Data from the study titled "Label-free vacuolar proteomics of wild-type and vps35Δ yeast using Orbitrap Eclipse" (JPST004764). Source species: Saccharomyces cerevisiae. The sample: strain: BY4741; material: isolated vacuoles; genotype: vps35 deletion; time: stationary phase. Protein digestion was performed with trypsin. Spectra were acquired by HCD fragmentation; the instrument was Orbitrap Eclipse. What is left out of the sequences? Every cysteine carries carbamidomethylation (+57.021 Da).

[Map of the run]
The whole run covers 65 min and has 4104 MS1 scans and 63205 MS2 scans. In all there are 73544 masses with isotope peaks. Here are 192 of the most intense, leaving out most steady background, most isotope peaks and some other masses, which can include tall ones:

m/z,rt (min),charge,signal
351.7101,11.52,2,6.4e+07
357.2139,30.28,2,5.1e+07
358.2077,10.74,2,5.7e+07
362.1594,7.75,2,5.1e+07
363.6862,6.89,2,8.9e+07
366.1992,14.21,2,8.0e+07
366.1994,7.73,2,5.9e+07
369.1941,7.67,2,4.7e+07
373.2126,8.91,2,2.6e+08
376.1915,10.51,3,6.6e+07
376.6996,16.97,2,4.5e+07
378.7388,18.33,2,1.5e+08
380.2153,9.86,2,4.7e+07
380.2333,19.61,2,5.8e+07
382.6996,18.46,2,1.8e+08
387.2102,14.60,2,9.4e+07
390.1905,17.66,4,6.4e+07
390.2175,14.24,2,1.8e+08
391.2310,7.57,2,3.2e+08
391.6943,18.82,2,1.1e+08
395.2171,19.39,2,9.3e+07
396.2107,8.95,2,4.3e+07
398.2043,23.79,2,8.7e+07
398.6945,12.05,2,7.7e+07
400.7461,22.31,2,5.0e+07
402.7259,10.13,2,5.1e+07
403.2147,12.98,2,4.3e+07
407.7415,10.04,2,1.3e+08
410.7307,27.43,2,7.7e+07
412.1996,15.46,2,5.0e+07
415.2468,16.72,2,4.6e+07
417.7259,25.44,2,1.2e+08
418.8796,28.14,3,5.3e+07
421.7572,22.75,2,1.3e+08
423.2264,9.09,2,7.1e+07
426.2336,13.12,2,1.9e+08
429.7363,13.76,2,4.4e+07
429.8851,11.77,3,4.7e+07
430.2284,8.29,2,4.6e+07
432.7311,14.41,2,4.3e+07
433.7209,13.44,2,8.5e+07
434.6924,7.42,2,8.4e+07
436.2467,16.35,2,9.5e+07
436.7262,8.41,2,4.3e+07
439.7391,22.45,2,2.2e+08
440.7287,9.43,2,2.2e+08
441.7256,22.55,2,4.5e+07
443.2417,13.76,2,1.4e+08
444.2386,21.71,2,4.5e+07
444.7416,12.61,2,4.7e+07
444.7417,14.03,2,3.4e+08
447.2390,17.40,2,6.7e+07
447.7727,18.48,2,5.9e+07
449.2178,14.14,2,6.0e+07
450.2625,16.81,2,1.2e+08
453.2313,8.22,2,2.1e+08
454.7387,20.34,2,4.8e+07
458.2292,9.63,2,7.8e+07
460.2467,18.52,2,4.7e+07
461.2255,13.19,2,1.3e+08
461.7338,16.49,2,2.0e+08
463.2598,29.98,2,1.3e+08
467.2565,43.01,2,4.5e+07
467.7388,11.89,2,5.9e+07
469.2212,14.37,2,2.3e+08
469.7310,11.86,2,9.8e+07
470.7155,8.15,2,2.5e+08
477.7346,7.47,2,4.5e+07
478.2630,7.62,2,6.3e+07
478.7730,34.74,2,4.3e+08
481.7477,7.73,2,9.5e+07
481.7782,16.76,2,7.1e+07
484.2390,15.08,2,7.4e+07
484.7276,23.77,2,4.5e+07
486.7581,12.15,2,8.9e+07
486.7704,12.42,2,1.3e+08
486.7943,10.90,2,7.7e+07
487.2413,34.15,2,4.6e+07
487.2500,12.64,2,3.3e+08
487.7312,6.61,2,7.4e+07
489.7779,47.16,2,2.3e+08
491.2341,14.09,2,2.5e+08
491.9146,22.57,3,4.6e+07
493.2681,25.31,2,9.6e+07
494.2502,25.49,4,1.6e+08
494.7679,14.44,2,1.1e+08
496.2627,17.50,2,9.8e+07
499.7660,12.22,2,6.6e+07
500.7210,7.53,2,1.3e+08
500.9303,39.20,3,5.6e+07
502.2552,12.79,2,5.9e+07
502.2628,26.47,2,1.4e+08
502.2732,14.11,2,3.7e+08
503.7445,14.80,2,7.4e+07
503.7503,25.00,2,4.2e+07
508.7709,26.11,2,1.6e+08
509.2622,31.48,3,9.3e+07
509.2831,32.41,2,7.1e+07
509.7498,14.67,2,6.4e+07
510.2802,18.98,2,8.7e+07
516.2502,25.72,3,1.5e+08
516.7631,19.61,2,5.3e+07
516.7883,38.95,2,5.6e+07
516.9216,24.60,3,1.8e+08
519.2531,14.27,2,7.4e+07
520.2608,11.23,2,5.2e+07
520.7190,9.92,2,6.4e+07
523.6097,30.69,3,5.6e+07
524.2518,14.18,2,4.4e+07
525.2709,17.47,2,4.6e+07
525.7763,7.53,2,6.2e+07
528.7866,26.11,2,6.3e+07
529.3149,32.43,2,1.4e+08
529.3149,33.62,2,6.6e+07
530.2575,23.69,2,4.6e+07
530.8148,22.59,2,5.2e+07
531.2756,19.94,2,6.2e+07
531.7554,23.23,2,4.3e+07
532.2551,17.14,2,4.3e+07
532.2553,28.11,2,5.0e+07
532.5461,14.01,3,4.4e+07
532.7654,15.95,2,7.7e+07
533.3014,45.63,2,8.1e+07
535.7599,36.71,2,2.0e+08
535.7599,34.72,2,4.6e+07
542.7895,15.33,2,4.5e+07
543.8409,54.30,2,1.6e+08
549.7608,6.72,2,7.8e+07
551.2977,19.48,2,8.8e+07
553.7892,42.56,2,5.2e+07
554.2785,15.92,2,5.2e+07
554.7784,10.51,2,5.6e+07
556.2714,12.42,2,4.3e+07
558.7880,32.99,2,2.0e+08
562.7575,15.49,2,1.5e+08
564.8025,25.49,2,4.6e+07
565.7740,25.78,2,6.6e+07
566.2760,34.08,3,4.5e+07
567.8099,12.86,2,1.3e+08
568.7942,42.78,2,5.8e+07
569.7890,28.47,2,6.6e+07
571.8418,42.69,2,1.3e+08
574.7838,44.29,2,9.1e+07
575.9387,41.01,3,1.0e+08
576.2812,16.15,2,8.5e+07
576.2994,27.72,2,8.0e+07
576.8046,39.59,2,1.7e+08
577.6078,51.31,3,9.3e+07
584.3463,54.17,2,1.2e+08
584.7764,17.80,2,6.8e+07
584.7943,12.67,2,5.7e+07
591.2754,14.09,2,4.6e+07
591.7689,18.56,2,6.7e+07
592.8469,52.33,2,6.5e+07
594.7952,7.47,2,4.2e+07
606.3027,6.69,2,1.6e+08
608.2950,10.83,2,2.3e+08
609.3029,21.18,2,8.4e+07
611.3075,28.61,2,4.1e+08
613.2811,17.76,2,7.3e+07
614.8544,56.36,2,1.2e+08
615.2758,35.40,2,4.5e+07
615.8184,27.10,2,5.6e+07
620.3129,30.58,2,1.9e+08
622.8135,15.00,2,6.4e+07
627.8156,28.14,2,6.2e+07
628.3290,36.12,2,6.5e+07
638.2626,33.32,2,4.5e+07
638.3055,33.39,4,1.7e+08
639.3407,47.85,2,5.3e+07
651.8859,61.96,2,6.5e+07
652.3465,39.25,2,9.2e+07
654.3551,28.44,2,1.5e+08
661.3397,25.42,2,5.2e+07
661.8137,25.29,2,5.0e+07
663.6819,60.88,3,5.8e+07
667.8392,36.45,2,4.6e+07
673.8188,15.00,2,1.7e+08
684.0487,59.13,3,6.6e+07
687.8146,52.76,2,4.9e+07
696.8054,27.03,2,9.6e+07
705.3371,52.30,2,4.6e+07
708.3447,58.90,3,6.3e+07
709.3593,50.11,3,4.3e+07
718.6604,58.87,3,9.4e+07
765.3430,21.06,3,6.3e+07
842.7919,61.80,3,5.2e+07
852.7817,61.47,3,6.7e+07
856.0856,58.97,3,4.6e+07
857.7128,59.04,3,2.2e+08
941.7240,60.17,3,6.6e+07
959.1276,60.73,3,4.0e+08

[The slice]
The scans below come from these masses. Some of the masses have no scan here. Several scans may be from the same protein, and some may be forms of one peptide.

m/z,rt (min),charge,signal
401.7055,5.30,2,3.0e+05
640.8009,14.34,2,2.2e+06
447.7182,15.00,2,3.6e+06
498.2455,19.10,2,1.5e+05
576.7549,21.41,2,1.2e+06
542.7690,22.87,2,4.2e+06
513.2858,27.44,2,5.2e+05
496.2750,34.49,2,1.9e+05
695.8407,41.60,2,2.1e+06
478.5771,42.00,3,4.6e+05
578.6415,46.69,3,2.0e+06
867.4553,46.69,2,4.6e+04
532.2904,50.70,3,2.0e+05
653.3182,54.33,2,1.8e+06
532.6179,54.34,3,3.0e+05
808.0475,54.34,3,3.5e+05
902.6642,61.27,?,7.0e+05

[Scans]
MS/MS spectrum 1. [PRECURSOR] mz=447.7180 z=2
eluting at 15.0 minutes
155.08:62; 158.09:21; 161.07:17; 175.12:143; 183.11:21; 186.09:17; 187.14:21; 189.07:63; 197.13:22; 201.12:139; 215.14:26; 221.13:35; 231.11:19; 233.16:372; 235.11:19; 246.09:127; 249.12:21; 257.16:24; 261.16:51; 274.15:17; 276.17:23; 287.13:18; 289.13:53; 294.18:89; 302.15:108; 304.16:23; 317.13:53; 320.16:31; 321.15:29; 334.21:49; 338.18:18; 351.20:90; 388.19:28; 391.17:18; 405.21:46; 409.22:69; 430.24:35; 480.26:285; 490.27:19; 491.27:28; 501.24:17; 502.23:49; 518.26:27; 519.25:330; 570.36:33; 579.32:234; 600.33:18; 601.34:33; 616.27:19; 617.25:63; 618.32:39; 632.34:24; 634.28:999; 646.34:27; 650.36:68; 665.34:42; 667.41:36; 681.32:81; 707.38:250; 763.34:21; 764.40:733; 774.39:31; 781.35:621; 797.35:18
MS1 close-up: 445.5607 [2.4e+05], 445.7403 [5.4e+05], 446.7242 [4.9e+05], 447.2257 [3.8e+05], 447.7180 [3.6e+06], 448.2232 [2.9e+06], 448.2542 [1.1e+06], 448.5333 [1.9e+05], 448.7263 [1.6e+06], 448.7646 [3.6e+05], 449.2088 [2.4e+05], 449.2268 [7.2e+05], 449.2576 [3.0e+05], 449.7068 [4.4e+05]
Identified fragments: y1-NH3 158.09 | y1 175.12 | a2 233.16 | b2 261.16 | y2-NH3 287.13 | y2 304.16 | y6^2 391.17 | y3 405.21 | y4-H2O 501.24 | y4-NH3 502.23 | y4 519.25 | y5-H2O 616.27 | y5-NH3 617.25 | y5 634.28 | y6-H2O 763.34 | y6 781.35
Interpretation: LFDNTER [firm, 99%]
Protein: Uncharacterized oxidoreductase YNL181W (PBR1, P53878)
Looks chimeric with: MGGAVAAYR (2+), giving b2 189.07 | b3 246.09 | b4 317.13 | y2 338.18 | y3 409.22 | y4 480.26 | y5 579.32 | y6 650.36 | y7 707.38 | y8 764.40

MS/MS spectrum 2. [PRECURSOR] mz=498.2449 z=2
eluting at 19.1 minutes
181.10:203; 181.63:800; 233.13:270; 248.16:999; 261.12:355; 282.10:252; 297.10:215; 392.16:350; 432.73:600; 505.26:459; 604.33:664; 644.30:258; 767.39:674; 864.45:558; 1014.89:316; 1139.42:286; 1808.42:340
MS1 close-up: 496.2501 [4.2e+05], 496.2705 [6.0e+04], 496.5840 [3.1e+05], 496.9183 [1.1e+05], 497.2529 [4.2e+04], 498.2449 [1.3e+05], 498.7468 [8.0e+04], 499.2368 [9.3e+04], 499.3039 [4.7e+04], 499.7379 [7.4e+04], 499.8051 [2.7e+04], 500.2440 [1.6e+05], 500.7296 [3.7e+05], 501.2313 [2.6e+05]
Identified fragments: int. PY-CO 233.13 | y2 248.16 | int. PY 261.12 | b3 392.16 | y8^2 432.73 | y5 505.26 | y6 604.33 | y7 767.39 | y8 864.45
Interpretation: MPYVAADTK [firm, 99%]
Protein: Sphingoid long chain base kinase 5 (LCB5, Q06147)

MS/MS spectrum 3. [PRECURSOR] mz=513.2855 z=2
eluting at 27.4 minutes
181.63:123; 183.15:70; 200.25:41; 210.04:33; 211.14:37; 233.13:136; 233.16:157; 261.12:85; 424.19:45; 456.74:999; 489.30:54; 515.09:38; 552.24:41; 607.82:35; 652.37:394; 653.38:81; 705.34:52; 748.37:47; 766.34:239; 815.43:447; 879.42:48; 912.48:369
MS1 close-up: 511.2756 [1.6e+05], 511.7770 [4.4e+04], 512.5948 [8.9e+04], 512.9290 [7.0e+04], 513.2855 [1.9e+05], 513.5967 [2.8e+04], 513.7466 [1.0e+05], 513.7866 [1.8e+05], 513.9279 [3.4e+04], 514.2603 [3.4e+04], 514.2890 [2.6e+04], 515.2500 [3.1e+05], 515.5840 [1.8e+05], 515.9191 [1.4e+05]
Identified fragments: a2 183.15 | b2 211.14 | int. PY-CO 233.13 | int. PY 261.12 | y7^2 456.74 | y4 489.30 | int. PYYQ 552.24 | y5 652.37 | b6-H2O 748.37 | y6 815.43 | y7 912.48
Interpretation: IPYYQTIK [firm, 99%]
Protein: Uncharacterized oxidoreductase YNL181W (PBR1, P53878)

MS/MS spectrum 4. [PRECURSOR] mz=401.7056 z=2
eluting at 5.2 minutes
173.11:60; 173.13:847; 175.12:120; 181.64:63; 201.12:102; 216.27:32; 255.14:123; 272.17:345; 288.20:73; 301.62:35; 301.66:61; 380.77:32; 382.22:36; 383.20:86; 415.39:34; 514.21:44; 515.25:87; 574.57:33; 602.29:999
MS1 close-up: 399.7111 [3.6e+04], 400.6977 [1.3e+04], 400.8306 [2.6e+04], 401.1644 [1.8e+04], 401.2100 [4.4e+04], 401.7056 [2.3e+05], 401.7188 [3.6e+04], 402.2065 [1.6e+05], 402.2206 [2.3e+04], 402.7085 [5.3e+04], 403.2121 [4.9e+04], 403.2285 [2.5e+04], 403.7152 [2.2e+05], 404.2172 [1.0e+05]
Identified fragments: a2 173.13 | y1 175.12 | b2 201.12 | y2-NH3 255.14 | y2 272.17 | y3-H2O 382.22 | y3-NH3 383.20 | b5-NH3 514.21 | y4 515.25 | y5 602.29
Interpretation: SLSDQPR [firm, 98%]
Protein: Replication factor C subunit 5 (RFC5, P38251)

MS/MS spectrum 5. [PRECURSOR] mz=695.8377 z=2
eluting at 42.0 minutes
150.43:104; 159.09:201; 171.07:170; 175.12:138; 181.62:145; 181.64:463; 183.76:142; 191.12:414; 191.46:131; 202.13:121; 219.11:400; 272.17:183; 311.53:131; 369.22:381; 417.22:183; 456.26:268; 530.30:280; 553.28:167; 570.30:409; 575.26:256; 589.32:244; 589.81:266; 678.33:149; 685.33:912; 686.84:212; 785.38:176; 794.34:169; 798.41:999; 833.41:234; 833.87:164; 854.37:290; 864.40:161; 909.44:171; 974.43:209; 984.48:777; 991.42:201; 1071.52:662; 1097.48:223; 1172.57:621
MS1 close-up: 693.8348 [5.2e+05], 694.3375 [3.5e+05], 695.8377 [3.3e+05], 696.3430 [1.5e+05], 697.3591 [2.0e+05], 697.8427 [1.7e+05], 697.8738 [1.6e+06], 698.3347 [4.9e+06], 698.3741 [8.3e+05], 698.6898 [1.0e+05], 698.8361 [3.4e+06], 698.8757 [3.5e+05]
Identified fragments: W immonium 159.09 | y1 175.12 | a2 191.12 | b2 219.11 | y2 272.17 | y3 369.22 | y4 456.26 | y5-NH3 553.28 | y5 570.30 | b5-H2O 575.26 | y6 685.33 | prec-H2O^2 686.84 | y7 798.41 | y8 984.48 | y9 1071.52 | y10 1172.57
Interpretation: FATSWLDNSPPR [firm, 99%]
Protein: Uncharacterized oxidoreductase YNL181W (PBR1, P53878)

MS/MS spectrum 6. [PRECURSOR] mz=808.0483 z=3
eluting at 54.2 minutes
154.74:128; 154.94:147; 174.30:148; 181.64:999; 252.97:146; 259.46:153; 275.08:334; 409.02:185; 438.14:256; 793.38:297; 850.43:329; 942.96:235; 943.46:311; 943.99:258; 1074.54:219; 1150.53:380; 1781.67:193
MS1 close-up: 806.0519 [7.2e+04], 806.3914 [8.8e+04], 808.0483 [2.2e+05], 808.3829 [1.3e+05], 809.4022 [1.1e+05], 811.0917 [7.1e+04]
Identified fragments: b2 275.08 | b3 438.14 | y14^2 793.38 | y16^2 942.96 | y16^2 iso1 943.46 | y10 1150.53
Interpretation: CNYVWLLGQHPNNFSDLESK picked at isotope +1 [good, 90%]
Protein: AP-1 complex subunit beta-1 (APL2, P36000)

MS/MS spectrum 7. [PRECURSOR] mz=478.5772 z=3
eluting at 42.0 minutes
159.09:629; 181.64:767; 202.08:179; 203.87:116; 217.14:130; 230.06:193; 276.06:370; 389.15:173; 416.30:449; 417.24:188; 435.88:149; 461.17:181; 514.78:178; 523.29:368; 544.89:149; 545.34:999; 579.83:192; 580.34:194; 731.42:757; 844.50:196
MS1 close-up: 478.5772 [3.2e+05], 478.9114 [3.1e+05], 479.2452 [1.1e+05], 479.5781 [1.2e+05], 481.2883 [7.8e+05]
Identified fragments: W immonium 159.09 | int. SN 202.08 | b2 276.06 | b3 389.15 | y3 416.30 | y8-NH3^2 514.78 | y8^2 523.29 | y4 545.34 | y9^2 579.83 | y9^2 iso1 580.34 | y5 731.42 | y6 844.50
Interpretation: CDLSNLWEIRK [firm, 99%]
Protein: Uncharacterized oxidoreductase YNL181W (PBR1, P53878)

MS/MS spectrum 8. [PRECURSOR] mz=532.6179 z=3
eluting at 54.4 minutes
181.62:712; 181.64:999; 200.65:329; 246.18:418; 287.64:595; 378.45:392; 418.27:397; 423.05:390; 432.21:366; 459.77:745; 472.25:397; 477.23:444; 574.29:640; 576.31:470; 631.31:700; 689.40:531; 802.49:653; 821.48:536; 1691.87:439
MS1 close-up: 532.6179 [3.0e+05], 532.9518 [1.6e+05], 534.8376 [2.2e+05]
Identified fragments: y6^2 287.64 | y5 477.23 | y6 574.29 | b5 576.31 | y7 631.31 | b6 689.40 | b7 802.49
Interpretation: DLPHLLLYGPN[Deamidated]GTGK [fair, 80%]
Protein: Replication factor C subunit 5 (RFC5, P38251), if the peptide is right

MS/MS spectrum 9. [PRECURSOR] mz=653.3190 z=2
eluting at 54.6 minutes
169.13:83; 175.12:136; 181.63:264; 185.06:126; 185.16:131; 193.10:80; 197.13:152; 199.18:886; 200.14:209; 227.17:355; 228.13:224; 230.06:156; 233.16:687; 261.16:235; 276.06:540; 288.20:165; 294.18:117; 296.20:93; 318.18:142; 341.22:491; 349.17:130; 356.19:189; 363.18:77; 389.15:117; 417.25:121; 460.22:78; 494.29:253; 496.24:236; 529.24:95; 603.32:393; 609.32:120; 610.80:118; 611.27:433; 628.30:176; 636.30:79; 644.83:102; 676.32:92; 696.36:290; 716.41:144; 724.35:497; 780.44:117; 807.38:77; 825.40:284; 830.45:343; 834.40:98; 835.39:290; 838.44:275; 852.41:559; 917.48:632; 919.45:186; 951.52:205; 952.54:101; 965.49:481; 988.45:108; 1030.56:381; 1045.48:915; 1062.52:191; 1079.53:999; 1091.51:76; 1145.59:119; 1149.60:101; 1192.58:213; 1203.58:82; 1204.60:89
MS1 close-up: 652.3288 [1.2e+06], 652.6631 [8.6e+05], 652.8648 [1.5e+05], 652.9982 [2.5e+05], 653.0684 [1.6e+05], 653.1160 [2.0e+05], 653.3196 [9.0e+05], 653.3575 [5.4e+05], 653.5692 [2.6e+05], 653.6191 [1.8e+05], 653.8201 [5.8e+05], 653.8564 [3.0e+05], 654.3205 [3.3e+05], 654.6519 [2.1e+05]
Compared with scan 7, this peptide measures about 128.09 Da lighter. The peaks in common include scan 7's b2 and b3. Shifted by that mass: scan 7's y4 to 417.25 (y3 here), y5 to 603.32 (y4 here), y6 to 716.41 (y5 here).
Identified fragments: y1 175.12 | b2 276.06 | y2 288.20 | b3 389.15 | y3 417.25 | y4 603.32 | y5 716.41 | y6 830.45 | y7 917.48 | y8 1030.56 | y9 1145.59
Interpretation: CDLSNLWEIR [good, 90%]
Protein: Uncharacterized oxidoreductase YNL181W (PBR1, P53878)
Looks chimeric with: LLNLQIDFSDK (2+), giving b2 227.17 | b3 341.22 | y3 349.17 | y4 496.24 | y6 724.35 | y7 852.41 | y8 965.49 | y9 1079.53

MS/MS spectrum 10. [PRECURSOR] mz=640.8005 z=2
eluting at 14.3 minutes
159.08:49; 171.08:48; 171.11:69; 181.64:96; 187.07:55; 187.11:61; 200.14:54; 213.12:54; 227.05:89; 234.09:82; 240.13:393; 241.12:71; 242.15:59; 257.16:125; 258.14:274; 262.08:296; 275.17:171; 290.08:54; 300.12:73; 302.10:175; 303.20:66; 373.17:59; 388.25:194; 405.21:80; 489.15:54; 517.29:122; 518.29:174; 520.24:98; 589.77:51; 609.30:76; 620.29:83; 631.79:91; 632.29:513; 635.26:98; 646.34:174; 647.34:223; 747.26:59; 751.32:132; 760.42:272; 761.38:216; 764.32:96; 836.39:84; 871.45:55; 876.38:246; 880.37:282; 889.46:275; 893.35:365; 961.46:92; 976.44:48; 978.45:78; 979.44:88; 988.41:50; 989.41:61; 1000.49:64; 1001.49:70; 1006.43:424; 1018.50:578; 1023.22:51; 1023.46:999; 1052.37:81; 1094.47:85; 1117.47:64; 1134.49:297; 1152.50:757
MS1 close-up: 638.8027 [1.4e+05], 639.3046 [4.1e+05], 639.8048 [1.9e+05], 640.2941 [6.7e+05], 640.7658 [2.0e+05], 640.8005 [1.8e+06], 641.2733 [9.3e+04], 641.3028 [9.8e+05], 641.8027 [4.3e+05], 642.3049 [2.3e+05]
Identified fragments: b2-H2O 240.13 | b2-NH3 241.12 | int. LQ 242.15 | y2-H2O 257.16 | b2 258.14 | y2 275.17 | y3 388.25 | b3 405.21 | int. DDEE 489.15 | y4 517.29 | b4 520.24 | prec-H2O^2 631.79 | prec-NH3^2 632.29 | b5 635.26 | y5 646.34 | y6 761.38 | y7 876.38 | b7 893.35 | b8-H2O 988.41 | b8-NH3 989.41 | b8 1006.43 | y8 1023.46 | b9-NH3 1117.47 | b9 1134.49 | y9 1152.50
Interpretation: KEFDDEELQK [firm, 99%]
Protein: Uncharacterized oxidoreductase YNL181W (PBR1, P53878)

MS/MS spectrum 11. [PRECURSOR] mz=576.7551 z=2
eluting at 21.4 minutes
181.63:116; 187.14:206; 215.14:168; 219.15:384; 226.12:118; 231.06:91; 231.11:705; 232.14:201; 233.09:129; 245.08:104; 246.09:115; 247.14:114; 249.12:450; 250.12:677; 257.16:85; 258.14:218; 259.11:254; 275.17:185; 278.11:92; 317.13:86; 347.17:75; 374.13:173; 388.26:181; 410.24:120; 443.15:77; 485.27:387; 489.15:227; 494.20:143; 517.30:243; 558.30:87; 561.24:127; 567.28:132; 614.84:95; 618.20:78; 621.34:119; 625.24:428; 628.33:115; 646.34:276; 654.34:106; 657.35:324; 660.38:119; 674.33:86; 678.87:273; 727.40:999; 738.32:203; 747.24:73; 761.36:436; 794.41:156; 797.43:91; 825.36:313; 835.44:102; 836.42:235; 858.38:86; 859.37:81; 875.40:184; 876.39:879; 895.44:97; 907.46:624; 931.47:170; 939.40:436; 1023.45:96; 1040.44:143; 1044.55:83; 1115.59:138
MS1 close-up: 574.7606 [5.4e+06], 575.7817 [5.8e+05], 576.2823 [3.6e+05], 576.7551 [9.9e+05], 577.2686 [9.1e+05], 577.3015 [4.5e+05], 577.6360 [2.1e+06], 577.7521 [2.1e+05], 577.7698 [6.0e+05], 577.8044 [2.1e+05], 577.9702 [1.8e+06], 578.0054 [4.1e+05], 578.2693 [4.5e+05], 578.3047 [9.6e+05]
Compared with scan 10, the neutral mass is about 128.09 Da lighter. The peaks in common include scan 10's y2, y3, y4, y5, y6, y7 and y8.
Identified fragments: a2 249.12 | y2-H2O 257.16 | y2-NH3 258.14 | b2-H2O 259.11 | y2 275.17 | b3-H2O 374.13 | y3 388.26 | b4-H2O 489.15 | y4 517.30 | b5-H2O 618.20 | y5-H2O 628.33 | y5 646.34 | b6-H2O 747.24 | y6 761.36 | y7-H2O 858.38 | y7-NH3 859.37 | y7 876.39 | y8 1023.45
Interpretation: EFDDEELQK [firm, 99%]
Protein: Uncharacterized oxidoreductase YNL181W (PBR1, P53878)

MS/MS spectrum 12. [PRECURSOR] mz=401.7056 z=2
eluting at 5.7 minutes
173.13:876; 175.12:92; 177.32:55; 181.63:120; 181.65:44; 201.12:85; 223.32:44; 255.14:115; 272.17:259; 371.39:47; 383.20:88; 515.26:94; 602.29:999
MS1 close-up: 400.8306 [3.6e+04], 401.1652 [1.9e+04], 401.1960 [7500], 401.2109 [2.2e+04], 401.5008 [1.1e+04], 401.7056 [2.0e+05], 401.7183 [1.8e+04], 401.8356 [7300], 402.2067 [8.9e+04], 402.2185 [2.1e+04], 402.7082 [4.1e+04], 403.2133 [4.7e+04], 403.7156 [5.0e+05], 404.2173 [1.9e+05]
Same precursor as scan 4 and at about the same time. Recurring here: that scan's b2, y1, y2, y4 and y5.
Identified fragments: a2 173.13 | y1 175.12 | b2 201.12 | y2-NH3 255.14 | y2 272.17 | y3-NH3 383.20 | y4 515.26 | y5 602.29
Interpretation: SLSDQPR [firm, 99%]
Protein: Replication factor C subunit 5 (RFC5, P38251)

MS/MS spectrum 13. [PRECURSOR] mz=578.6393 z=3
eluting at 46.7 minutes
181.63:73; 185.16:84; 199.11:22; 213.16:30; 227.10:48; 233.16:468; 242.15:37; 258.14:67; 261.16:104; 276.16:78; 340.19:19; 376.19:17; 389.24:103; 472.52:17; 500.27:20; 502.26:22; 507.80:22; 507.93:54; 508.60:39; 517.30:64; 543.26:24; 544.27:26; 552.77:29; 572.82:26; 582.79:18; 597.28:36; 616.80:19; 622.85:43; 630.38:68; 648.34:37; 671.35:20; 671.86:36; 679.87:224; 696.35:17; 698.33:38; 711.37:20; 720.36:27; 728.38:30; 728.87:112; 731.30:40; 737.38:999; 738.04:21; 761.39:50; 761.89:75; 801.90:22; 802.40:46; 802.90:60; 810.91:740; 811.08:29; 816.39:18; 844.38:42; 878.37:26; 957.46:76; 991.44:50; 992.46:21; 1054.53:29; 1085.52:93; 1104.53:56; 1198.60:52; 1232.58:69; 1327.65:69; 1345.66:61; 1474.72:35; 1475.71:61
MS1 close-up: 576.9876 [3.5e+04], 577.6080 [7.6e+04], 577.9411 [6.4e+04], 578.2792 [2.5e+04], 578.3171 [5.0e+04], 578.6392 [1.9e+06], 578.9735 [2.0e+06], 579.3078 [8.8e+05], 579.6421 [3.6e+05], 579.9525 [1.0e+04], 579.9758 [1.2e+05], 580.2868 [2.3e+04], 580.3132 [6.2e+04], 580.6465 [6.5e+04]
Identified fragments: a2 233.16 | int. LQ 242.15 | y2-H2O 258.14 | b2 261.16 | y2 276.16 | b3 376.19 | y3 389.24 | y4-NH3 500.27 | y8^2 507.80 | y4 517.30 | b9^2 552.77 | y10^2 622.85 | y5 630.38 | y11-NH3^2 671.35 | y11^2 679.87 | y12-H2O^2 728.38 | y12-NH3^2 728.87 | y12^2 737.38 | y13-H2O^2 801.90 | y13-NH3^2 802.40 | y13-NH3^2 iso1 802.90 | y13^2 810.91 | b8 991.44 | b9 1104.53 | b11 1345.66
Interpretation: LFDNTERDILQLEK [firm, 99%]
Protein: Uncharacterized oxidoreductase YNL181W (PBR1, P53878)

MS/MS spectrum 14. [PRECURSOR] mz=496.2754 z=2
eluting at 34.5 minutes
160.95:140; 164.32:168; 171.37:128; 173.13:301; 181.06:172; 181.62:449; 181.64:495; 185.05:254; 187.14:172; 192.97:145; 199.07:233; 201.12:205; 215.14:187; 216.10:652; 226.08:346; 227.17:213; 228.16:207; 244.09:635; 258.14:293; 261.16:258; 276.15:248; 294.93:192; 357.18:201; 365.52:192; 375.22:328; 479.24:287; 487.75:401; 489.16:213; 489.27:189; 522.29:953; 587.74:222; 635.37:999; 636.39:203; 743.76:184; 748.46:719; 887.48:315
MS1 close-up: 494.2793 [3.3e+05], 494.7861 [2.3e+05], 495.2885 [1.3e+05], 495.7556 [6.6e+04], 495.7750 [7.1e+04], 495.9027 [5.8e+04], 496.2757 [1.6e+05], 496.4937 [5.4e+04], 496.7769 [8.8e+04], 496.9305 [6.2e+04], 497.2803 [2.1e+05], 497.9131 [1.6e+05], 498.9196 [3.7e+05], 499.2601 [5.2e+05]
Identified fragments: a2 216.10 | b2-H2O 226.08 | int. LI 227.17 | b2 244.09 | y2-H2O 258.14 | int. IF 261.16 | y2 276.15 | b3 357.18 | y3 375.22 | int. IFVE 489.27 | y4 522.29 | y5 635.37 | y6 748.46
Interpretation: NELIFVEK [firm, 99%]
Protein: Uncharacterized oxidoreductase YNL181W (PBR1, P53878)

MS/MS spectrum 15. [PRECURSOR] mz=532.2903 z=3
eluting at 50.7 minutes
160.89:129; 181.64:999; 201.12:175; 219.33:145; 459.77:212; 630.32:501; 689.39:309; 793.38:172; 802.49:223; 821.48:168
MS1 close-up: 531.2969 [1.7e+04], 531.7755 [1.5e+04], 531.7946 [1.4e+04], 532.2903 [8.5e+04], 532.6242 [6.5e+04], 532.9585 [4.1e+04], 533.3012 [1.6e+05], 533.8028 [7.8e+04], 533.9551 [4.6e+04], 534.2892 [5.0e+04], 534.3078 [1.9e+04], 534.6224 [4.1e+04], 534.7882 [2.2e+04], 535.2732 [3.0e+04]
Identified fragments: a2 201.12 | y7 630.32 | b6 689.39 | y8 793.38 | b7 802.49
Interpretation: DLPHLLLYGPNGTGK [tentative, 60%]
Protein: Replication factor C subunit 5 (RFC5, P38251), if the peptide is right

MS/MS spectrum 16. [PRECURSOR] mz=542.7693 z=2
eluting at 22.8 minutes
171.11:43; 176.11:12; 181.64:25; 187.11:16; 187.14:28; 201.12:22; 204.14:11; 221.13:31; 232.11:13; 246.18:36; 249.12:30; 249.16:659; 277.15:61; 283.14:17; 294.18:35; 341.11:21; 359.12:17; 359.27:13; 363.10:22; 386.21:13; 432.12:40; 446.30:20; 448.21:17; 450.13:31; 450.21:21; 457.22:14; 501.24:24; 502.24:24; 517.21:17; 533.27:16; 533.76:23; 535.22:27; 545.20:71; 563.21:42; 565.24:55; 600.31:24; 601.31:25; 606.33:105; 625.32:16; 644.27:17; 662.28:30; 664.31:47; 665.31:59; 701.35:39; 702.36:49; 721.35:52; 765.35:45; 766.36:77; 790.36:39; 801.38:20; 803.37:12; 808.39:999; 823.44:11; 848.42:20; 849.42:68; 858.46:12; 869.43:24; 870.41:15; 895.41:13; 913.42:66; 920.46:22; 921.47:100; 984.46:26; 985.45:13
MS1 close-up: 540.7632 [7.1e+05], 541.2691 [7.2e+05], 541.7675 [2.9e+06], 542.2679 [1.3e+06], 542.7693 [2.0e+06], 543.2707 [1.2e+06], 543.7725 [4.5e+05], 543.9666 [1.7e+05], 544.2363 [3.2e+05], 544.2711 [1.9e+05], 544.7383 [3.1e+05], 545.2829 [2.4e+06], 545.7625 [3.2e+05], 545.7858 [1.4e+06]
Identified fragments: int. IS 201.12 | y2 246.18 | a2 249.16 | b2 277.15 | y3 359.27 | int. SDC 363.10 | y4 446.30 | int. SDCS 450.13 | prec-H2O^2 533.76 | y5 606.33 | y6 721.35 | y7 808.39 | y8 921.47
Interpretation: YISDCSIVK [firm, 99%]
Protein: Uncharacterized oxidoreductase YNL181W (PBR1, P53878)

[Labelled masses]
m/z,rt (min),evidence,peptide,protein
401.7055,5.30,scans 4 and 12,SLSDQPR,RFC5
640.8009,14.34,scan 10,KEFDDEELQK,PBR1
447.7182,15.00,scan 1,LFDNTER,PBR1
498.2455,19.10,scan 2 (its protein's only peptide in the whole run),MPYVAADTK,LCB5 (rests on one peptide)
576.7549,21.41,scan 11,EFDDEELQK,PBR1
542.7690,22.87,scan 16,YISDCSIVK,PBR1
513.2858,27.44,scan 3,IPYYQTIK,PBR1
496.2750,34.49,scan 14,NELIFVEK,PBR1
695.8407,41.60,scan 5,FATSWLDNSPPR,PBR1
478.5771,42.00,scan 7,CDLSNLWEIRK,PBR1
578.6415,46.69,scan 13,LFDNTERDILQLEK,PBR1
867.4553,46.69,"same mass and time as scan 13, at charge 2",LFDNTERDILQLEK,PBR1
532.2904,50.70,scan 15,DLPHLLLYGPNGTGK (uncertain),"RFC5, if the peptide is right"
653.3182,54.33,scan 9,CDLSNLWEIR,PBR1
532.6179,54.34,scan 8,DLPHLLLYGPN[Deamidated]GTGK (uncertain),"RFC5, if the peptide is right"
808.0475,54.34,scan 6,CNYVWLLGQHPNNFSDLESK picked at isotope +1,APL2
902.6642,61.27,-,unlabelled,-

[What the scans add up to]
- Scans 1, 3, 5, 7, 9, 10, 11, 13, 14 and 16: 10 peptides of Uncharacterized oxidoreductase YNL181W (PBR1, P53878). These scans cover residues 17-24, 105-135, 343-351, 355-364 and 366-379 of its 407 residues.